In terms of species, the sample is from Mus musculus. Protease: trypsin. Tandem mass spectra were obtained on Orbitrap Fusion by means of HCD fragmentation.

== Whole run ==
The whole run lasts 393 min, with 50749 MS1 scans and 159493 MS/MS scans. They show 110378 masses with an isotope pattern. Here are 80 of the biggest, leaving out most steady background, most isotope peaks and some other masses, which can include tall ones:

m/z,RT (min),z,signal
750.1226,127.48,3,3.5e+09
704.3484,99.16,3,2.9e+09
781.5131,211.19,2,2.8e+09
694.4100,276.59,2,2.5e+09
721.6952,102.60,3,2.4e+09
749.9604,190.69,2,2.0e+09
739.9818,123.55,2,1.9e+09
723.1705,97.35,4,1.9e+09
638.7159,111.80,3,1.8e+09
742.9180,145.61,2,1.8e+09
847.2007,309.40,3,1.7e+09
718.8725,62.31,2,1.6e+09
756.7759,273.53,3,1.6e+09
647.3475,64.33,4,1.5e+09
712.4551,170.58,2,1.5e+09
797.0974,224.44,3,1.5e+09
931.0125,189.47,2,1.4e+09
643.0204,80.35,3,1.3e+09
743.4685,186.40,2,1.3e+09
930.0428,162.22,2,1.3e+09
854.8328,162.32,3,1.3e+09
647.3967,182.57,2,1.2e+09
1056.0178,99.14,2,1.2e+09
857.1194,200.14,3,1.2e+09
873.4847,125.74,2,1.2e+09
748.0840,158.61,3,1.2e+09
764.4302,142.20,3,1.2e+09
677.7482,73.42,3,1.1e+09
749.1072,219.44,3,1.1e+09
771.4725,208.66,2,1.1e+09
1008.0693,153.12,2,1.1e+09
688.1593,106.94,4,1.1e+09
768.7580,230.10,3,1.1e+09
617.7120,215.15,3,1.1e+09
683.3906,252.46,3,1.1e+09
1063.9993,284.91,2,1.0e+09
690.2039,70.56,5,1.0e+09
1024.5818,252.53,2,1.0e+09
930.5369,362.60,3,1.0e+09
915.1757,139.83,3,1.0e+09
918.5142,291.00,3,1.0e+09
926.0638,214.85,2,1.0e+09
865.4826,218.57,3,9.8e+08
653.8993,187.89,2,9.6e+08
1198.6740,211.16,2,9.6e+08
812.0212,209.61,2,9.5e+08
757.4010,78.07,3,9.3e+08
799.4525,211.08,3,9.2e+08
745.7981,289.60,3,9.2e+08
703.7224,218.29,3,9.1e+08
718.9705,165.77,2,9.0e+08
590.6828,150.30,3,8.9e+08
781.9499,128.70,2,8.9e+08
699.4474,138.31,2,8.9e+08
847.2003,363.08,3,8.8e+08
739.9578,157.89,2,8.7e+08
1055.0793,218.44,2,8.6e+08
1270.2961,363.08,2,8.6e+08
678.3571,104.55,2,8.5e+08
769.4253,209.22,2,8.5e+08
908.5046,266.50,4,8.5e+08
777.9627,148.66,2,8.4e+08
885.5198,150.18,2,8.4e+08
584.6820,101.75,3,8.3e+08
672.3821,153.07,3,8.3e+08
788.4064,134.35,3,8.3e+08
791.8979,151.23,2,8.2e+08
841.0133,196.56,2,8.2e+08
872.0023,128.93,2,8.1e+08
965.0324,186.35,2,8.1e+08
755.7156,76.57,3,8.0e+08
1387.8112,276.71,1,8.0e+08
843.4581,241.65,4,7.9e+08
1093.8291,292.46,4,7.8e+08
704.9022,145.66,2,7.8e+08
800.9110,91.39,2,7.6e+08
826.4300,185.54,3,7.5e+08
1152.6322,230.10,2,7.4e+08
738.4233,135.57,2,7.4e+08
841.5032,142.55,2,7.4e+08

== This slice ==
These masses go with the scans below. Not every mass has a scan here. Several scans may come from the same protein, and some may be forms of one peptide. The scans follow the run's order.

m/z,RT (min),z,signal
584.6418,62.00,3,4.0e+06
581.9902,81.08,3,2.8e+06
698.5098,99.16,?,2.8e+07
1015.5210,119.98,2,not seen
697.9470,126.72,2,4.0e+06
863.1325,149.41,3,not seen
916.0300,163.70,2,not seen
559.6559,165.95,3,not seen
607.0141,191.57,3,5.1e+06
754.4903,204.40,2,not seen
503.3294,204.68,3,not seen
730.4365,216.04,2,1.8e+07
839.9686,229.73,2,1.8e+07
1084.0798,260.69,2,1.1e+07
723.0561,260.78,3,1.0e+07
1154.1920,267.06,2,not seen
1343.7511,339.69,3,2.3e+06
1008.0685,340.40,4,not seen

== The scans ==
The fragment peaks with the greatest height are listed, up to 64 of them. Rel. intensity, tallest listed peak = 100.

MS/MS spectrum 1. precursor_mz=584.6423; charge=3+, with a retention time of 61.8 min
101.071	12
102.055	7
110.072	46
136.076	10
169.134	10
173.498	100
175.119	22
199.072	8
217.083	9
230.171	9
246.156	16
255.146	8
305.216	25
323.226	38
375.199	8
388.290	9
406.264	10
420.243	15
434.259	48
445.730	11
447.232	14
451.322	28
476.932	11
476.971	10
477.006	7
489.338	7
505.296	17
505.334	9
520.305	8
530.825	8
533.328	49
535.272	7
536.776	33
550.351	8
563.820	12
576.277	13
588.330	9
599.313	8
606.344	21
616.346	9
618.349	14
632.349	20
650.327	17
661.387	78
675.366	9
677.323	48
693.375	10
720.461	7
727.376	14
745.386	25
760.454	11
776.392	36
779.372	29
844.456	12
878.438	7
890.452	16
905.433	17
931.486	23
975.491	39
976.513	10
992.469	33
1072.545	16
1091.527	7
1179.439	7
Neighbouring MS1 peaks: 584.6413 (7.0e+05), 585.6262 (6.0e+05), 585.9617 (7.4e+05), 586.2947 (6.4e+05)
Proposed peptide: (+304.21)-EVQVSEVTENSAR - 99%
From: Collagen alpha-3(VI) chain (Col6a3, E9PWQ3)
Matched peaks:
101.071	12	imm(Q)
102.055	7	imm(E)
110.072	46	?
136.076	10	?
169.134	10	?
173.498	100	?
175.119	22	y1
199.072	8	?
217.083	9	?
230.171	9	?
246.156	16	y2
255.146	8	?
305.216	25	tag ion
323.226	38	?
375.199	8	?
388.290	9	?
406.264	10	a1
420.243	15	?
434.259	48	b1
445.730	11	?
447.232	14	y4
451.322	28	?
476.932	11	?
476.971	10	?
477.006	7	?
489.338	7	?
505.296	17	?
505.334	9	a2
520.305	8	?
530.825	8	?
533.328	49	b2
535.272	7	?
536.776	33	?
550.351	8	?
563.820	12	?
576.277	13	y5
588.330	9	?
599.313	8	?
606.344	21	?
616.346	9	?
618.349	14	?
632.349	20	?
650.327	17	?
661.387	78	b3
675.366	9	?
677.323	48	y6
693.375	10	?
720.461	7	?
727.376	14	?
745.386	25	?
760.454	11	b4
776.392	36	y7
779.372	29	?
844.456	12	?
878.438	7	?
890.452	16	?
905.433	17	y8
931.486	23	?
975.491	39	?
976.513	10	?
992.469	33	y9
1072.545	16	?
1091.527	7	y10
1179.439	7	?

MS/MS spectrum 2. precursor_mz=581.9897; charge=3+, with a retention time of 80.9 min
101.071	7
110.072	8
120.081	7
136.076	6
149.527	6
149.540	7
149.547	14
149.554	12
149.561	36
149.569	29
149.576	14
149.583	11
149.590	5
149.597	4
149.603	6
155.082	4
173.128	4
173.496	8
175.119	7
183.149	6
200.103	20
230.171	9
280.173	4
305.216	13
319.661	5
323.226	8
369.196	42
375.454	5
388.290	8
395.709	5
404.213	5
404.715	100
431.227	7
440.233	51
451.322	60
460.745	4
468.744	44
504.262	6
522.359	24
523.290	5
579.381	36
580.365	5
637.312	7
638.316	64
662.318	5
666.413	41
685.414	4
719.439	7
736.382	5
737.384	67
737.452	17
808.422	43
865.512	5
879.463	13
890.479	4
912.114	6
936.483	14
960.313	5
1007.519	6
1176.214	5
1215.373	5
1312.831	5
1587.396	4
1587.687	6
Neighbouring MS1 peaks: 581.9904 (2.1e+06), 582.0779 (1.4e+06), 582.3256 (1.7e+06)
Proposed peptide: GRRGNSGPPGATGQK(+304.21) - 55% / anything else - 45%
From: Collagen alpha-3(VI) chain (Col6a3, E9PWQ3), if the peptide is right
Matched peaks:
101.071	7	imm(Q)
110.072	8	?
120.081	7	?
136.076	6	?
149.527	6	?
149.540	7	?
149.547	14	?
149.554	12	?
149.561	36	?
149.569	29	?
149.576	14	?
149.583	11	?
149.590	5	?
149.597	4	?
149.603	6	?
155.082	4	?
173.128	4	?
173.496	8	?
175.119	7	?
183.149	6	?
200.103	20	?
230.171	9	?
280.173	4	?
305.216	13	tag ion
319.661	5	?
323.226	8	?
369.196	42	?
375.454	5	?
388.290	8	?
395.709	5	?
404.213	5	?
404.715	100	?
431.227	7	b9-H2O²⁺
440.233	51	b9²⁺
451.322	60	y1
460.745	4	?
468.744	44	b10²⁺
504.262	6	b11²⁺
522.359	24	?
523.290	5	b5-H2O
579.381	36	y2
580.365	5	?
637.312	7	?
638.316	64	b14-H2O²⁺
662.318	5	?
666.413	41	?
685.414	4	?
719.439	7	y4-H2O
736.382	5	?
737.384	67	?
737.452	17	y4
808.422	43	?
865.512	5	y6
879.463	13	b9
890.479	4	?
912.114	6	?
936.483	14	b10
960.313	5	?
1007.519	6	b11
1176.214	5	?
1215.373	5	?
1312.831	5	?
1587.396	4	?
1587.687	6	?

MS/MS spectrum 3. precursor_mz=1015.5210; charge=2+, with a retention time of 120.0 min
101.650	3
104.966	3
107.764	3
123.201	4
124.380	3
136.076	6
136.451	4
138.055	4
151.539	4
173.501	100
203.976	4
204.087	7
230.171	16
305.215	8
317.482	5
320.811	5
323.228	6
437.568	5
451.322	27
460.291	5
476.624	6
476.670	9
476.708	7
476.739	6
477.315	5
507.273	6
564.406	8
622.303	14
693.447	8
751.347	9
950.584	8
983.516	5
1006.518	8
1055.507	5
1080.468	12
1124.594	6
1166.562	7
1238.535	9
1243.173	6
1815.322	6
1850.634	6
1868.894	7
Proposed peptide: (+304.21)-SDDEVDDSAVELK(+304.21) - 99%
From: Collagen alpha-3(VI) chain (Col6a3, E9PWQ3)
Matched peaks:
101.650	3	?
104.966	3	?
107.764	3	?
123.201	4	?
124.380	3	?
136.076	6	?
136.451	4	?
138.055	4	?
151.539	4	?
173.501	100	?
203.976	4	?
204.087	7	?
230.171	16	?
305.215	8	tag ion
317.482	5	?
320.811	5	?
323.228	6	?
437.568	5	?
451.322	27	y1
460.291	5	?
476.624	6	?
476.670	9	?
476.708	7	?
476.739	6	?
477.315	5	?
507.273	6	b2
564.406	8	y2
622.303	14	b3
693.447	8	y3
751.347	9	b4
950.584	8	y6
983.516	5	?
1006.518	8	precursor-H2O²⁺
1055.507	5	?
1080.468	12	b7
1124.594	6	?
1166.562	7	?
1238.535	9	b9
1243.173	6	?
1815.322	6	?
1850.634	6	?
1868.894	7	?

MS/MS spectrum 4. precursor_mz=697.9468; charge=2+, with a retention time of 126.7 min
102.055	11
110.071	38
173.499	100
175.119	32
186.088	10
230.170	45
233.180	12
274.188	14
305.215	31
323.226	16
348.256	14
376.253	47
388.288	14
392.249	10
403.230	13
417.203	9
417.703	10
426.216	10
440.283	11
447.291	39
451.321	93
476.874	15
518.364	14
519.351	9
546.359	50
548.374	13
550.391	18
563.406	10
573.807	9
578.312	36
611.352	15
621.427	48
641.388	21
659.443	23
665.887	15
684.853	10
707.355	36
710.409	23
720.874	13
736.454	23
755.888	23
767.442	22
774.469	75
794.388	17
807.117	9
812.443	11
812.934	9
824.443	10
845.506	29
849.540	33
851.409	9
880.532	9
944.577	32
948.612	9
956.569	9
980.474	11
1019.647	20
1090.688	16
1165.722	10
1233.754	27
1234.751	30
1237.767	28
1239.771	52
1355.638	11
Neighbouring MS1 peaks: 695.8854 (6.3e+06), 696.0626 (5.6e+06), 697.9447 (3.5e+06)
Proposed peptide: (+304.21)-AAVLDAVK(+304.21) - 99%
From: Collagen alpha-3(VI) chain (Col6a3, E9PWQ3)
Matched peaks:
102.055	11	?
110.071	38	?
173.499	100	?
175.119	32	?
186.088	10	?
230.170	45	?
233.180	12	?
274.188	14	?
305.215	31	tag ion
323.226	16	?
348.256	14	a1
376.253	47	b1
388.288	14	?
392.249	10	?
403.230	13	?
417.203	9	?
417.703	10	?
426.216	10	?
440.283	11	?
447.291	39	b2
451.321	93	y1
476.874	15	?
518.364	14	a3
519.351	9	?
546.359	50	b3
548.374	13	?
550.391	18	y2
563.406	10	?
573.807	9	?
578.312	36	?
611.352	15	?
621.427	48	y3
641.388	21	?
659.443	23	b4
665.887	15	?
684.853	10	?
707.355	36	?
710.409	23	?
720.874	13	?
736.454	23	y4
755.888	23	?
767.442	22	?
774.469	75	b5
794.388	17	?
807.117	9	?
812.443	11	?
812.934	9	?
824.443	10	?
845.506	29	b6
849.540	33	y5
851.409	9	?
880.532	9	?
944.577	32	b7
948.612	9	y6
956.569	9	?
980.474	11	?
1019.647	20	y7
1090.688	16	?
1165.722	10	?
1233.754	27	?
1234.751	30	?
1237.767	28	?
1239.771	52	?
1355.638	11	?

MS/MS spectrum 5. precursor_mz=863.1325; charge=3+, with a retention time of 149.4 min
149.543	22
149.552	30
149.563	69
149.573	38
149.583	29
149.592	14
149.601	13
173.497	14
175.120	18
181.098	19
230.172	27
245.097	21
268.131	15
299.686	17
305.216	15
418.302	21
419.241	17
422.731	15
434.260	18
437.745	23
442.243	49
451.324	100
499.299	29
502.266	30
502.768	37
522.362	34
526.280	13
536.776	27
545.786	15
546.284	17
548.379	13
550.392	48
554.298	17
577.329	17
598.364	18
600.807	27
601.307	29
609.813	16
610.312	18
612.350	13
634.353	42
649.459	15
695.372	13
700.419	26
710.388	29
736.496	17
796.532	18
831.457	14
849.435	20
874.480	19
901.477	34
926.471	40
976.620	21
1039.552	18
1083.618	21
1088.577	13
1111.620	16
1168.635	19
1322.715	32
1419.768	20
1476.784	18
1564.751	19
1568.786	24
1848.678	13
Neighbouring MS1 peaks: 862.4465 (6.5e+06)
Proposed peptide: (+304.21)-GSQGPP(+15.99)GPIGPP(+15.99)GLIGEQGIP(+15.99)GPR - 35% / anything else - 65%
From: Collagen alpha-3(VI) chain (Col6a3, E9PWQ3), if the peptide is right
Matched peaks:
149.543	22	?
149.552	30	?
149.563	69	?
149.573	38	?
149.583	29	?
149.592	14	?
149.601	13	?
173.497	14	?
175.120	18	y1
181.098	19	?
230.172	27	?
245.097	21	?
268.131	15	int. GPP(+15.99)
299.686	17	?
305.216	15	tag ion
418.302	21	?
419.241	17	?
422.731	15	?
434.260	18	?
437.745	23	?
442.243	49	y4
451.324	100	?
499.299	29	?
502.266	30	?
502.768	37	?
522.362	34	?
526.280	13	?
536.776	27	?
545.786	15	?
546.284	17	?
548.379	13	?
550.392	48	?
554.298	17	?
577.329	17	b3
598.364	18	?
600.807	27	?
601.307	29	?
609.813	16	?
610.312	18	?
612.350	13	y6
634.353	42	b4
649.459	15	?
695.372	13	?
700.419	26	?
710.388	29	y14²⁺
736.496	17	?
796.532	18	?
831.457	14	?
849.435	20	?
874.480	19	?
901.477	34	b7
926.471	40	y9
976.620	21	?
1039.552	18	y10
1083.618	21	a9
1088.577	13	?
1111.620	16	b9
1168.635	19	b10
1322.715	32	y13
1419.768	20	y14
1476.784	18	y15
1564.751	19	?
1568.786	24	?
1848.678	13	?

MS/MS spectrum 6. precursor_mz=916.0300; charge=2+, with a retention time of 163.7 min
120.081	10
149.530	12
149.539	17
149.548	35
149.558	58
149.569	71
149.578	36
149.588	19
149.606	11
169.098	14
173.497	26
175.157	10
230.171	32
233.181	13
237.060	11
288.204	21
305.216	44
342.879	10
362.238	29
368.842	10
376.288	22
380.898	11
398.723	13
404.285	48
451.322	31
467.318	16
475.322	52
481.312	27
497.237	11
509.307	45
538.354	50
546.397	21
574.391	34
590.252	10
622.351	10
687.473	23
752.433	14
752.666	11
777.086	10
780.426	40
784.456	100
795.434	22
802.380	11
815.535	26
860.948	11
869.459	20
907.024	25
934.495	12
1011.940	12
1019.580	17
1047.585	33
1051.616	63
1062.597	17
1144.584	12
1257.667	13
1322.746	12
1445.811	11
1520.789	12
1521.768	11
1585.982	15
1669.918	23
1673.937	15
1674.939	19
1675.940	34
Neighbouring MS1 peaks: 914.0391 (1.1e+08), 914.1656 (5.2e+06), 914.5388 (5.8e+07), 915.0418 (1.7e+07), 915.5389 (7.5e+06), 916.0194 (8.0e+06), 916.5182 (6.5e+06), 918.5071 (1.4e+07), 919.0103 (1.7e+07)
Proposed peptide: (+304.21)-VAVIQFSEDSK(+304.21) - 99%
From: Collagen alpha-3(VI) chain (Col6a3, E9PWQ3)
Matched peaks:
120.081	10	imm(F)
149.530	12	?
149.539	17	?
149.548	35	?
149.558	58	?
149.569	71	?
149.578	36	?
149.588	19	?
149.606	11	?
169.098	14	?
173.497	26	?
175.157	10	?
230.171	32	?
233.181	13	?
237.060	11	?
288.204	21	?
305.216	44	tag ion
342.879	10	?
362.238	29	?
368.842	10	?
376.288	22	a1
380.898	11	?
398.723	13	?
404.285	48	b1
451.322	31	y1
467.318	16	?
475.322	52	b2
481.312	27	?
497.237	11	?
509.307	45	?
538.354	50	y2
546.397	21	a3
574.391	34	b3
590.252	10	?
622.351	10	?
687.473	23	b4
752.433	14	?
752.666	11	?
777.086	10	?
780.426	40	?
784.456	100	?
795.434	22	?
802.380	11	?
815.535	26	b5
860.948	11	?
869.459	20	y5
907.024	25	precursor-H2O²⁺
934.495	12	?
1011.940	12	?
1019.580	17	?
1047.585	33	?
1051.616	63	?
1062.597	17	?
1144.584	12	y7
1257.667	13	y8
1322.746	12	?
1445.811	11	?
1520.789	12	?
1521.768	11	?
1585.982	15	?
1669.918	23	?
1673.937	15	?
1674.939	19	?
1675.940	34	?

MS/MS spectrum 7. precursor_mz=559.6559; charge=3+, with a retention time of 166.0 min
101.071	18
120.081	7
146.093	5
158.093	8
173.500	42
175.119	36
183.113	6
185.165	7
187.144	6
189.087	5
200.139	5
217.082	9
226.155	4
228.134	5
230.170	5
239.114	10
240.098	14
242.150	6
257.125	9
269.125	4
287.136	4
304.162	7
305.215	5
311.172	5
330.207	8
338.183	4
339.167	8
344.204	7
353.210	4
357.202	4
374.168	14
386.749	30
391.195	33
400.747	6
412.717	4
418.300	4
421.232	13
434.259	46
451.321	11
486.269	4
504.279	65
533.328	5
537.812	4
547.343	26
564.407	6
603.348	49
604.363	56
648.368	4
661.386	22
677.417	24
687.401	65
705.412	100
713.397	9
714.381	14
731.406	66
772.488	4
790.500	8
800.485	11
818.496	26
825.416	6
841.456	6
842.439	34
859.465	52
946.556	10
Proposed peptide: (+304.21)-ELGTIQQVISER - 99%
From: Collagen alpha-3(VI) chain (Col6a3, E9PWQ3)
Matched peaks:
101.071	18	imm(Q)
120.081	7	?
146.093	5	?
158.093	8	y1-NH3
173.500	42	?
175.119	36	y1
183.113	6	?
185.165	7	?
187.144	6	?
189.087	5	int. SE-CO
200.139	5	int. QV-CO
217.082	9	int. SE
226.155	4	?
228.134	5	int. QV
230.170	5	?
239.114	10	?
240.098	14	?
242.150	6	int. IQ
257.125	9	int. QQ
269.125	4	?
287.136	4	y2-NH3
304.162	7	y2
305.215	5	tag ion
311.172	5	?
330.207	8	?
338.183	4	?
339.167	8	?
344.204	7	?
353.210	4	?
357.202	4	y6-H2O²⁺
374.168	14	y3-NH3
386.749	30	?
391.195	33	y3
400.747	6	?
412.717	4	?
418.300	4	?
421.232	13	y7-H2O²⁺
434.259	46	b1
451.321	11	?
486.269	4	y4-H2O
504.279	65	y4
533.328	5	?
537.812	4	?
547.343	26	b2
564.407	6	?
603.348	49	y5
604.363	56	b3
648.368	4	?
661.386	22	?
677.417	24	a4
687.401	65	b4-H2O
705.412	100	b4
713.397	9	y6-H2O
714.381	14	y6-NH3
731.406	66	y6
772.488	4	?
790.500	8	a5
800.485	11	b5-H2O
818.496	26	b5
825.416	6	?
841.456	6	y7-H2O
842.439	34	y7-NH3
859.465	52	y7
946.556	10	b6

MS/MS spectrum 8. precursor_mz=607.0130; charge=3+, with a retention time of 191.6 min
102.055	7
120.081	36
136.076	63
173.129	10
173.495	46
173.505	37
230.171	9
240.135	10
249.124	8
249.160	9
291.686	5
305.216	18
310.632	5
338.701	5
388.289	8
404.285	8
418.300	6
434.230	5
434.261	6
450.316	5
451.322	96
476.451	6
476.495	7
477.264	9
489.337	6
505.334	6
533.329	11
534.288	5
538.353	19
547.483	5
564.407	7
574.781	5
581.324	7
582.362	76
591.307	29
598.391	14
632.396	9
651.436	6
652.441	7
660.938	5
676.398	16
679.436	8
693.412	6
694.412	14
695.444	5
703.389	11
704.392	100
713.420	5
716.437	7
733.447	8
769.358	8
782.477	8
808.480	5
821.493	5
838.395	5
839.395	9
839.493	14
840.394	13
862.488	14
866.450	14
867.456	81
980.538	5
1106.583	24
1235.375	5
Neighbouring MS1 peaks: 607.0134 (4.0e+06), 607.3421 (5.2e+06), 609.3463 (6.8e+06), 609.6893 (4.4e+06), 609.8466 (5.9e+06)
Proposed peptide: (+304.21)-GDGGIYIGSIMK(+304.21) - 99%
From: Segment polarity protein dishevelled homolog DVL-2 (Dvl2, Q60838) (or a close relative)
Matched peaks:
102.055	7	?
120.081	36	?
136.076	63	imm(Y)
173.129	10	?
173.495	46	?
173.505	37	?
230.171	9	?
240.135	10	?
249.124	8	?
249.160	9	?
291.686	5	y2²⁺
305.216	18	tag ion
310.632	5	?
338.701	5	?
388.289	8	?
404.285	8	?
418.300	6	?
434.230	5	?
434.261	6	?
450.316	5	?
451.322	96	y1
476.451	6	?
476.495	7	?
477.264	9	b2
489.337	6	?
505.334	6	?
533.329	11	?
534.288	5	b3
538.353	19	?
547.483	5	?
564.407	7	?
574.781	5	?
581.324	7	?
582.362	76	y2
591.307	29	b4
598.391	14	?
632.396	9	?
651.436	6	?
652.441	7	?
660.938	5	?
676.398	16	a5
679.436	8	?
693.412	6	?
694.412	14	?
695.444	5	y3
703.389	11	?
704.392	100	b5
713.420	5	?
716.437	7	?
733.447	8	?
769.358	8	?
782.477	8	y4
808.480	5	?
821.493	5	y5-H2O
838.395	5	?
839.395	9	?
839.493	14	y5
840.394	13	?
862.488	14	?
866.450	14	?
867.456	81	b6
980.538	5	b7
1106.583	24	b9-H2O
1235.375	5	?

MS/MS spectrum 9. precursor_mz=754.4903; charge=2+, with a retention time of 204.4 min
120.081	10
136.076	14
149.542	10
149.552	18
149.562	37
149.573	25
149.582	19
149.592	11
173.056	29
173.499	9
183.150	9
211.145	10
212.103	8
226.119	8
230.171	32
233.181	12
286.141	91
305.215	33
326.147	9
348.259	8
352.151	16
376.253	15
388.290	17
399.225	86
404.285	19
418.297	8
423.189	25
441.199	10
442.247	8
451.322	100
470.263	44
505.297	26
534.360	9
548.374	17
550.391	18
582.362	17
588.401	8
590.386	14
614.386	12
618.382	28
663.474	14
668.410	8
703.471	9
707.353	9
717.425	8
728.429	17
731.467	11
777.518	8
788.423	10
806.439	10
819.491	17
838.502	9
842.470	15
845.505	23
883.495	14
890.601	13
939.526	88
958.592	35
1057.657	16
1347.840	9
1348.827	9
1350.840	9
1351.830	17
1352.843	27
Proposed peptide: (+304.21)-AEILNLVK(+304.21) - 99%
From: Collagen alpha-3(VI) chain (Col6a3, E9PWQ3)
Matched peaks:
120.081	10	?
136.076	14	?
149.542	10	?
149.552	18	?
149.562	37	?
149.573	25	?
149.582	19	?
149.592	11	?
173.056	29	?
173.499	9	?
183.150	9	?
211.145	10	?
212.103	8	?
226.119	8	?
230.171	32	?
233.181	12	?
286.141	91	?
305.215	33	tag ion
326.147	9	?
348.259	8	a1
352.151	16	?
376.253	15	b1
388.290	17	?
399.225	86	?
404.285	19	?
418.297	8	?
423.189	25	?
441.199	10	?
442.247	8	?
451.322	100	y1
470.263	44	int. EILN
505.297	26	b2
534.360	9	?
548.374	17	?
550.391	18	y2
582.362	17	?
588.401	8	?
590.386	14	a3
614.386	12	?
618.382	28	b3
663.474	14	y3
668.410	8	?
703.471	9	a4
707.353	9	?
717.425	8	?
728.429	17	?
731.467	11	b4
777.518	8	y4
788.423	10	?
806.439	10	?
819.491	17	?
838.502	9	?
842.470	15	?
845.505	23	b5
883.495	14	?
890.601	13	y5
939.526	88	?
958.592	35	b6
1057.657	16	b7
1347.840	9	?
1348.827	9	?
1350.840	9	?
1351.830	17	?
1352.843	27	?

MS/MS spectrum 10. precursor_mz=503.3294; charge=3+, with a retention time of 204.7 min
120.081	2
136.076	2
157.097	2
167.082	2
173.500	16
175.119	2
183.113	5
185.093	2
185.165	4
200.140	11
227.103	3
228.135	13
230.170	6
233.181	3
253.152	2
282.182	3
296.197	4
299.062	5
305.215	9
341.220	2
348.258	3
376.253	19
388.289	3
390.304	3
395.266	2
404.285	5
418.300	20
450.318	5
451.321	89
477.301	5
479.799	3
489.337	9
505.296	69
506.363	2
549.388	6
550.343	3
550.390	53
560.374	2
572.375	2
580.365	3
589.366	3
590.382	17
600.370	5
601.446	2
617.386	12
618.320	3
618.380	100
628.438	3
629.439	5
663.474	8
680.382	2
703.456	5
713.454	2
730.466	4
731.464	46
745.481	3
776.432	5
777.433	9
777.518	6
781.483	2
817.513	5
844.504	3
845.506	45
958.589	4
The same neutral mass as scan 9, in a different charge state and at about the same time. The peaks in common include that scan's b3, b4, b5, b6, y1, y2, y3 and y4.
Proposed peptide: (+304.21)-AEILNLVK(+304.21) - 99%
From: Collagen alpha-3(VI) chain (Col6a3, E9PWQ3)
Matched peaks:
120.081	2	?
136.076	2	?
157.097	2	?
167.082	2	?
173.500	16	?
175.119	2	?
183.113	5	?
185.093	2	?
185.165	4	?
200.140	11	int. LN-CO
227.103	3	?
228.135	13	int. LN
230.170	6	?
233.181	3	?
253.152	2	?
282.182	3	?
296.197	4	?
299.062	5	?
305.215	9	tag ion
341.220	2	int. ILN
348.258	3	a1
376.253	19	b1
388.289	3	?
390.304	3	?
395.266	2	?
404.285	5	?
418.300	20	?
450.318	5	?
451.321	89	y1
477.301	5	a2
479.799	3	?
489.337	9	?
505.296	69	b2
506.363	2	?
549.388	6	?
550.343	3	?
550.390	53	y2
560.374	2	?
572.375	2	?
580.365	3	?
589.366	3	?
590.382	17	a3
600.370	5	b3-H2O
601.446	2	?
617.386	12	?
618.320	3	?
618.380	100	b3
628.438	3	?
629.439	5	?
663.474	8	y3
680.382	2	?
703.456	5	?
713.454	2	b4-H2O
730.466	4	?
731.464	46	b4
745.481	3	?
776.432	5	?
777.433	9	?
777.518	6	y4
781.483	2	?
817.513	5	a5
844.504	3	?
845.506	45	b5
958.589	4	b6

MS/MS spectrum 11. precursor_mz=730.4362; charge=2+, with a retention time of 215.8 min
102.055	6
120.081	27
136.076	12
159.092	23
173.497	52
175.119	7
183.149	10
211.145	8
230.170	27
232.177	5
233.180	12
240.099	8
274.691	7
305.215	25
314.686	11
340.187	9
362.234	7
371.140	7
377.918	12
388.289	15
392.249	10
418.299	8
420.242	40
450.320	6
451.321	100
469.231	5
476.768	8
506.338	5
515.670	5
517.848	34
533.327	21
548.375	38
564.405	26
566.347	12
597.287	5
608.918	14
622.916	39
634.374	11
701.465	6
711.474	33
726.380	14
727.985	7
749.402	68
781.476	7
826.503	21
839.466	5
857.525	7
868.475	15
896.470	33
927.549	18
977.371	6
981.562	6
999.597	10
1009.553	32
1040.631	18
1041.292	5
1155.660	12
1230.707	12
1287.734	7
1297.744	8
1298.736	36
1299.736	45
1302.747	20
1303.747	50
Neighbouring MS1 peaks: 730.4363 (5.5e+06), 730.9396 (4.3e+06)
Proposed peptide: (+304.21)-DLTDFLK(+304.21) - 99%
From: Collagen alpha-3(VI) chain (Col6a3, E9PWQ3)
Matched peaks:
102.055	6	?
120.081	27	imm(F)
136.076	12	?
159.092	23	?
173.497	52	?
175.119	7	?
183.149	10	?
211.145	8	?
230.170	27	?
232.177	5	?
233.180	12	?
240.099	8	?
274.691	7	?
305.215	25	tag ion
314.686	11	?
340.187	9	?
362.234	7	?
371.140	7	?
377.918	12	?
388.289	15	?
392.249	10	a1
418.299	8	?
420.242	40	b1
450.320	6	?
451.321	100	y1
469.231	5	?
476.768	8	?
506.338	5	?
515.670	5	?
517.848	34	?
533.327	21	b2
548.375	38	?
564.405	26	y2
566.347	12	?
597.287	5	?
608.918	14	?
622.916	39	?
634.374	11	b3
701.465	6	?
711.474	33	y3
726.380	14	?
727.985	7	?
749.402	68	b4
781.476	7	?
826.503	21	y4
839.466	5	?
857.525	7	?
868.475	15	a5
896.470	33	b5
927.549	18	y5
977.371	6	?
981.562	6	a6
999.597	10	?
1009.553	32	b6
1040.631	18	y6
1041.292	5	?
1155.660	12	?
1230.707	12	?
1287.734	7	?
1297.744	8	?
1298.736	36	?
1299.736	45	?
1302.747	20	?
1303.747	50	?

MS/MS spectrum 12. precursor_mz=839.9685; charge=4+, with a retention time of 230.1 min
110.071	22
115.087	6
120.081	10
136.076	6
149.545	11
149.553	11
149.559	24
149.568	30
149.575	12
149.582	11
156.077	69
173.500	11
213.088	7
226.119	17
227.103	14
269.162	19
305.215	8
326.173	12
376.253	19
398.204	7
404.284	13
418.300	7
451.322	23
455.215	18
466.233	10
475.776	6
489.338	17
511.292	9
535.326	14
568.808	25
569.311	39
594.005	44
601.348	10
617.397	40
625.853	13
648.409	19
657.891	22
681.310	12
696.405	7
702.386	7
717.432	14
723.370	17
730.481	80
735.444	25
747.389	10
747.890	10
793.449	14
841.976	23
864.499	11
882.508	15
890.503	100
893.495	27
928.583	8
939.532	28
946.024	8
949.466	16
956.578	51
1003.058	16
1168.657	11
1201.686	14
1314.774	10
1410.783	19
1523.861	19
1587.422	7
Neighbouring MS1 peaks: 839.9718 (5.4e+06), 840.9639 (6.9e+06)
Proposed peptide: (+304.21)-VMLSFGPSGATPQPPGVDLPSPSRPEK(+304.21) - 90%
From: Collagen alpha-3(VI) chain (Col6a3, E9PWQ3)
Matched peaks:
110.071	22	?
115.087	6	?
120.081	10	imm(F)
136.076	6	?
149.545	11	?
149.553	11	?
149.559	24	?
149.568	30	?
149.575	12	?
149.582	11	?
156.077	69	?
173.500	11	?
213.088	7	?
226.119	17	?
227.103	14	?
269.162	19	?
305.215	8	tag ion
326.173	12	int. DLP
376.253	19	?
398.204	7	int. ATPQ
404.284	13	b1
418.300	7	?
451.322	23	y1
455.215	18	?
466.233	10	int. PPGVD
475.776	6	?
489.338	17	?
511.292	9	?
535.326	14	b2
568.808	25	?
569.311	39	?
594.005	44	y14³⁺
601.348	10	y8²⁺
617.397	40	?
625.853	13	?
648.409	19	b3
657.891	22	y9²⁺
681.310	12	?
696.405	7	?
702.386	7	?
717.432	14	b4-H2O
723.370	17	?
730.481	80	?
735.444	25	b4
747.389	10	?
747.890	10	?
793.449	14	y12²⁺
841.976	23	y13²⁺
864.499	11	b5-H2O
882.508	15	b5
890.503	100	y14²⁺
893.495	27	?
928.583	8	?
939.532	28	b6
946.024	8	y15-NH3²⁺
949.466	16	?
956.578	51	?
1003.058	16	y16²⁺
1168.657	11	?
1201.686	14	y8
1314.774	10	y9
1410.783	19	?
1523.861	19	?
1587.422	7	?

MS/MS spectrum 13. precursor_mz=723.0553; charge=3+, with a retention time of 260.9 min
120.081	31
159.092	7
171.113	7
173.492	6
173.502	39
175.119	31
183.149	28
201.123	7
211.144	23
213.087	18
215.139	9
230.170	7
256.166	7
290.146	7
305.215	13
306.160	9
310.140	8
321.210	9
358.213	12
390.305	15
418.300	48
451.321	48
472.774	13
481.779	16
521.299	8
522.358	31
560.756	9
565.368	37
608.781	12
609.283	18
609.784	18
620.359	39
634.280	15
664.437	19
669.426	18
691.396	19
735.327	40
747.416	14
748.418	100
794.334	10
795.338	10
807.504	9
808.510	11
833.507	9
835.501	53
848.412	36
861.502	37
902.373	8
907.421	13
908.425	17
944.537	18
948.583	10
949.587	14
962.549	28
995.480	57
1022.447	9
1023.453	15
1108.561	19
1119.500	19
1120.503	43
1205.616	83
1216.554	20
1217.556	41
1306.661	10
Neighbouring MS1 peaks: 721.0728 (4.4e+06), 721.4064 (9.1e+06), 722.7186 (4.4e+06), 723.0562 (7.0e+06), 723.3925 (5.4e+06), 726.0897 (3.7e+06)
Proposed peptide: (+304.21)-LSDAGITPLFLTSQEDR - 99%
From: Collagen alpha-3(VI) chain (Col6a3, E9PWQ3)
Matched peaks:
120.081	31	imm(F)
159.092	7	?
171.113	7	int. GI
173.492	6	?
173.502	39	?
175.119	31	y1
183.149	28	int. PL-CO
201.123	7	?
211.144	23	int. PL
213.087	18	?
215.139	9	int. IT
230.170	7	?
256.166	7	?
290.146	7	y2
305.215	13	tag ion
306.160	9	?
310.140	8	?
321.210	9	?
358.213	12	int. PLF
390.305	15	a1
418.300	48	b1
451.321	48	?
472.774	13	?
481.779	16	?
521.299	8	?
522.358	31	?
560.756	9	?
565.368	37	?
608.781	12	?
609.283	18	?
609.784	18	?
620.359	39	b3
634.280	15	y5
664.437	19	?
669.426	18	?
691.396	19	b4
735.327	40	y6
747.416	14	?
748.418	100	b5
794.334	10	?
795.338	10	?
807.504	9	?
808.510	11	?
833.507	9	a6
835.501	53	?
848.412	36	y7
861.502	37	b6
902.373	8	?
907.421	13	?
908.425	17	?
944.537	18	b7-H2O
948.583	10	?
949.587	14	?
962.549	28	b7
995.480	57	y8
1022.447	9	?
1023.453	15	?
1108.561	19	y9
1119.500	19	?
1120.503	43	?
1205.616	83	y10
1216.554	20	?
1217.556	41	?
1306.661	10	y11
Probable co-eluting peptide: (+304.21)-LFVGNLPPDITEEEMR/3 at m/z 722.05, with y2 306.160, b2 565.368, b3 664.437, y6 794.334, b5 835.501, y7 907.421, b6 948.583, y8 1022.447, y9 1119.500, y10 1216.554

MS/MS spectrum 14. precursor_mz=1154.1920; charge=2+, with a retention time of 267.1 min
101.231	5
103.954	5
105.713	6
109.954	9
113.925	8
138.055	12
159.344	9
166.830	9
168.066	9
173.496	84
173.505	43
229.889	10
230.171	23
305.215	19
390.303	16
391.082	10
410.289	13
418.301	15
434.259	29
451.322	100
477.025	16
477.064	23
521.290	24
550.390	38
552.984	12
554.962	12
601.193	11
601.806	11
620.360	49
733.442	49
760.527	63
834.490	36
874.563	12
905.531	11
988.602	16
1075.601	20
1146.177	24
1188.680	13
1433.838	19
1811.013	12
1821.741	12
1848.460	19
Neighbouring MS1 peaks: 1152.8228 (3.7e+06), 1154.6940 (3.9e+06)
Proposed peptide: (+304.21)-ESVLTATSILNNPIVK(+304.21) - 99%
From: DBIRD complex subunit ZNF326 (Znf326, O88291)
Matched peaks:
101.231	5	?
103.954	5	?
105.713	6	?
109.954	9	?
113.925	8	?
138.055	12	?
159.344	9	?
166.830	9	?
168.066	9	?
173.496	84	?
173.505	43	?
229.889	10	?
230.171	23	?
305.215	19	tag ion
390.303	16	?
391.082	10	?
410.289	13	?
418.301	15	?
434.259	29	b1
451.322	100	y1
477.025	16	?
477.064	23	?
521.290	24	b2
550.390	38	y2
552.984	12	?
554.962	12	?
601.193	11	?
601.806	11	?
620.360	49	b3
733.442	49	b4
760.527	63	y4
834.490	36	b5
874.563	12	y5
905.531	11	b6
988.602	16	?
1075.601	20	b8-H2O
1146.177	24	?
1188.680	13	b9-H2O
1433.838	19	b11
1811.013	12	?
1821.741	12	?
1848.460	19	?

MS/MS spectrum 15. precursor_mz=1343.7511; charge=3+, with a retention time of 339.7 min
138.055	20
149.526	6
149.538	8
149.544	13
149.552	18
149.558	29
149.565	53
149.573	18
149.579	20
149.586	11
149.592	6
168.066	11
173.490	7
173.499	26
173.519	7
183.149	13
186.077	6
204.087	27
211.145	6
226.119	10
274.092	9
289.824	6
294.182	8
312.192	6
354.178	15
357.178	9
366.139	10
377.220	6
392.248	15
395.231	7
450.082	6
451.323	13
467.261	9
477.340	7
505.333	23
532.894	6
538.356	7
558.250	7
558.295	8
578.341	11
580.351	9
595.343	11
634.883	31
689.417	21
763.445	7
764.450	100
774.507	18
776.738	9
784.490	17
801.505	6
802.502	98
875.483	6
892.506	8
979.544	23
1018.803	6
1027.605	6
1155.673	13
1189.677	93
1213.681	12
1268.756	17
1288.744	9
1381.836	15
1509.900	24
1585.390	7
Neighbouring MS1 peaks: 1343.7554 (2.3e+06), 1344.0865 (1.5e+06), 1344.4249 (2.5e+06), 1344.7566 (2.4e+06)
Proposed peptide: (+304.21)-SLPSLPQQLIQPLTTYVSGGVQEVPLSQPESK(+304.21) - 99%
From: Collagen alpha-3(VI) chain (Col6a3, E9PWQ3)
Matched peaks:
138.055	20	?
149.526	6	?
149.538	8	?
149.544	13	?
149.552	18	?
149.558	29	?
149.565	53	?
149.573	18	?
149.579	20	?
149.586	11	?
149.592	6	?
168.066	11	?
173.490	7	?
173.499	26	?
173.519	7	?
183.149	13	int. LP-CO
186.077	6	?
204.087	27	?
211.145	6	int. LP
226.119	10	int. PQ
274.092	9	?
289.824	6	?
294.182	8	int. PLT-H2O
312.192	6	int. PLT
354.178	15	int. PQQ
357.178	9	int. VQE
366.139	10	?
377.220	6	?
392.248	15	b1
395.231	7	int. PSLP
450.082	6	?
451.323	13	y1
467.261	9	int. LPQQ
477.340	7	a2
505.333	23	b2
532.894	6	?
538.356	7	y2
558.250	7	?
558.295	8	?
578.341	11	?
580.351	9	int. PQQLI
595.343	11	y8²⁺
634.883	31	?
689.417	21	b4
763.445	7	?
764.450	100	y4
774.507	18	a5
776.738	9	?
784.490	17	b5-H2O
801.505	6	?
802.502	98	b5
875.483	6	y5-NH3
892.506	8	y5
979.544	23	y6
1018.803	6	?
1027.605	6	b7
1155.673	13	b8
1189.677	93	y8
1213.681	12	?
1268.756	17	b9
1288.744	9	y9
1381.836	15	b10
1509.900	24	b11
1585.390	7	?

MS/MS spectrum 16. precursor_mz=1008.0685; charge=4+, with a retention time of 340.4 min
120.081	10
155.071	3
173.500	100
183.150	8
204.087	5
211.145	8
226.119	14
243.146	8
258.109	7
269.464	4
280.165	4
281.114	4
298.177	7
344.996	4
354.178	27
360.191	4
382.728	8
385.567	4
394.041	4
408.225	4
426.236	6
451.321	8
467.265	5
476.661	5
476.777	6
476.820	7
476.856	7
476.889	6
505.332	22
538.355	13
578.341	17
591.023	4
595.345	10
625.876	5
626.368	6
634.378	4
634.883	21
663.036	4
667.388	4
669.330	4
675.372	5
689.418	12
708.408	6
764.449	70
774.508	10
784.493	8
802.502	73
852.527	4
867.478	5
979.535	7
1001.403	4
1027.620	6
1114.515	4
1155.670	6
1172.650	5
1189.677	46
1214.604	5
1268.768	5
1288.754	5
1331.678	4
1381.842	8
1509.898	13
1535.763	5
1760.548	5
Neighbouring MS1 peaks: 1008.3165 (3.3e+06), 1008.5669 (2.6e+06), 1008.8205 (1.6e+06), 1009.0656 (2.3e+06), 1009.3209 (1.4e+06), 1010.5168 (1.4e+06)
The same neutral mass as scan 15, in a different charge state. Recurring here: that scan's b11, y1, y2, y4, y6, y8, y8²⁺ and y9.
Proposed peptide: (+304.21)-SLPSLPQQLIQPLTTYVSGGVQEVPLSQPESK(+304.21) - 90%
From: Collagen alpha-3(VI) chain (Col6a3, E9PWQ3)
Matched peaks:
120.081	10	?
155.071	3	?
173.500	100	?
183.150	8	int. LP-CO
204.087	5	?
211.145	8	int. LP
226.119	14	int. PQ
243.146	8	?
258.109	7	int. QE
269.464	4	?
280.165	4	int. LPS-H2O
281.114	4	?
298.177	7	int. LPS
344.996	4	?
354.178	27	int. PQQ
360.191	4	?
382.728	8	y4²⁺
385.567	4	?
394.041	4	?
408.225	4	?
426.236	6	int. SLPQ
451.321	8	y1
467.265	5	int. LPQQ
476.661	5	?
476.777	6	?
476.820	7	?
476.856	7	?
476.889	6	?
505.332	22	b2
538.355	13	y2
578.341	17	?
591.023	4	?
595.345	10	y8²⁺
625.876	5	?
626.368	6	?
634.378	4	?
634.883	21	?
663.036	4	?
667.388	4	y3
669.330	4	?
675.372	5	int. PLTTYV
689.418	12	b4
708.408	6	int. PQQLIQ
764.449	70	y4
774.508	10	a5
784.493	8	b5-H2O
802.502	73	b5
852.527	4	?
867.478	5	?
979.535	7	y6
1001.403	4	?
1027.620	6	b7
1114.515	4	?
1155.670	6	b8
1172.650	5	y8-NH3
1189.677	46	y8
1214.604	5	?
1268.768	5	b9
1288.754	5	y9
1331.678	4	?
1381.842	8	b10
1509.898	13	b11
1535.763	5	?
1760.548	5	?

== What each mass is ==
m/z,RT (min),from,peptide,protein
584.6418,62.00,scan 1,(+304.21)-EVQVSEVTENSAR,Col6a3
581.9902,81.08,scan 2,GRRGNSGPPGATGQK(+304.21) (uncertain),"Col6a3, if the peptide is right"
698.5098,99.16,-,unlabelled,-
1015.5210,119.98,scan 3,(+304.21)-SDDEVDDSAVELK(+304.21),Col6a3
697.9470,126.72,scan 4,(+304.21)-AAVLDAVK(+304.21),Col6a3
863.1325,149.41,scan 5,(+304.21)-GSQGPP(+15.99)GPIGPP(+15.99)GLIGEQGIP(+15.99)GPR (only a guess),"Col6a3, if the peptide is right"
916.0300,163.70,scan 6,(+304.21)-VAVIQFSEDSK(+304.21),Col6a3
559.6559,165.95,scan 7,(+304.21)-ELGTIQQVISER,Col6a3
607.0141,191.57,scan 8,(+304.21)-GDGGIYIGSIMK(+304.21),Dvl2 (or a close relative)
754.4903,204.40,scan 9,(+304.21)-AEILNLVK(+304.21),Col6a3
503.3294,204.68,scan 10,(+304.21)-AEILNLVK(+304.21),Col6a3
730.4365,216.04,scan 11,(+304.21)-DLTDFLK(+304.21),Col6a3
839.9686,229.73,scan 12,(+304.21)-VMLSFGPSGATPQPPGVDLPSPSRPEK(+304.21),Col6a3
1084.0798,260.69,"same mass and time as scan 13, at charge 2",(+304.21)-LSDAGITPLFLTSQEDR,Col6a3
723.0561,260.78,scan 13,(+304.21)-LSDAGITPLFLTSQEDR,Col6a3
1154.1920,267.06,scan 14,(+304.21)-ESVLTATSILNNPIVK(+304.21),Znf326
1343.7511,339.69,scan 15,(+304.21)-SLPSLPQQLIQPLTTYVSGGVQEVPLSQPESK(+304.21),Col6a3
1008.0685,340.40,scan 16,(+304.21)-SLPSLPQQLIQPLTTYVSGGVQEVPLSQPESK(+304.21),Col6a3

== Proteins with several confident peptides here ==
- Scans 1, 3, 4, 6, 7, 9, 10, 11, 12, 13, 15 and 16: 10 peptides of Collagen alpha-3(VI) chain (Col6a3, E9PWQ3). These scans cover residues 302-309, 803-834, 896-903, 1190-1201, 1268-1278, 1345-1357, 1606-1632, 2530-2546, 2570-2576 and 3110-3122 of its 3284 residues. Scans 2 and 5 may belong here too.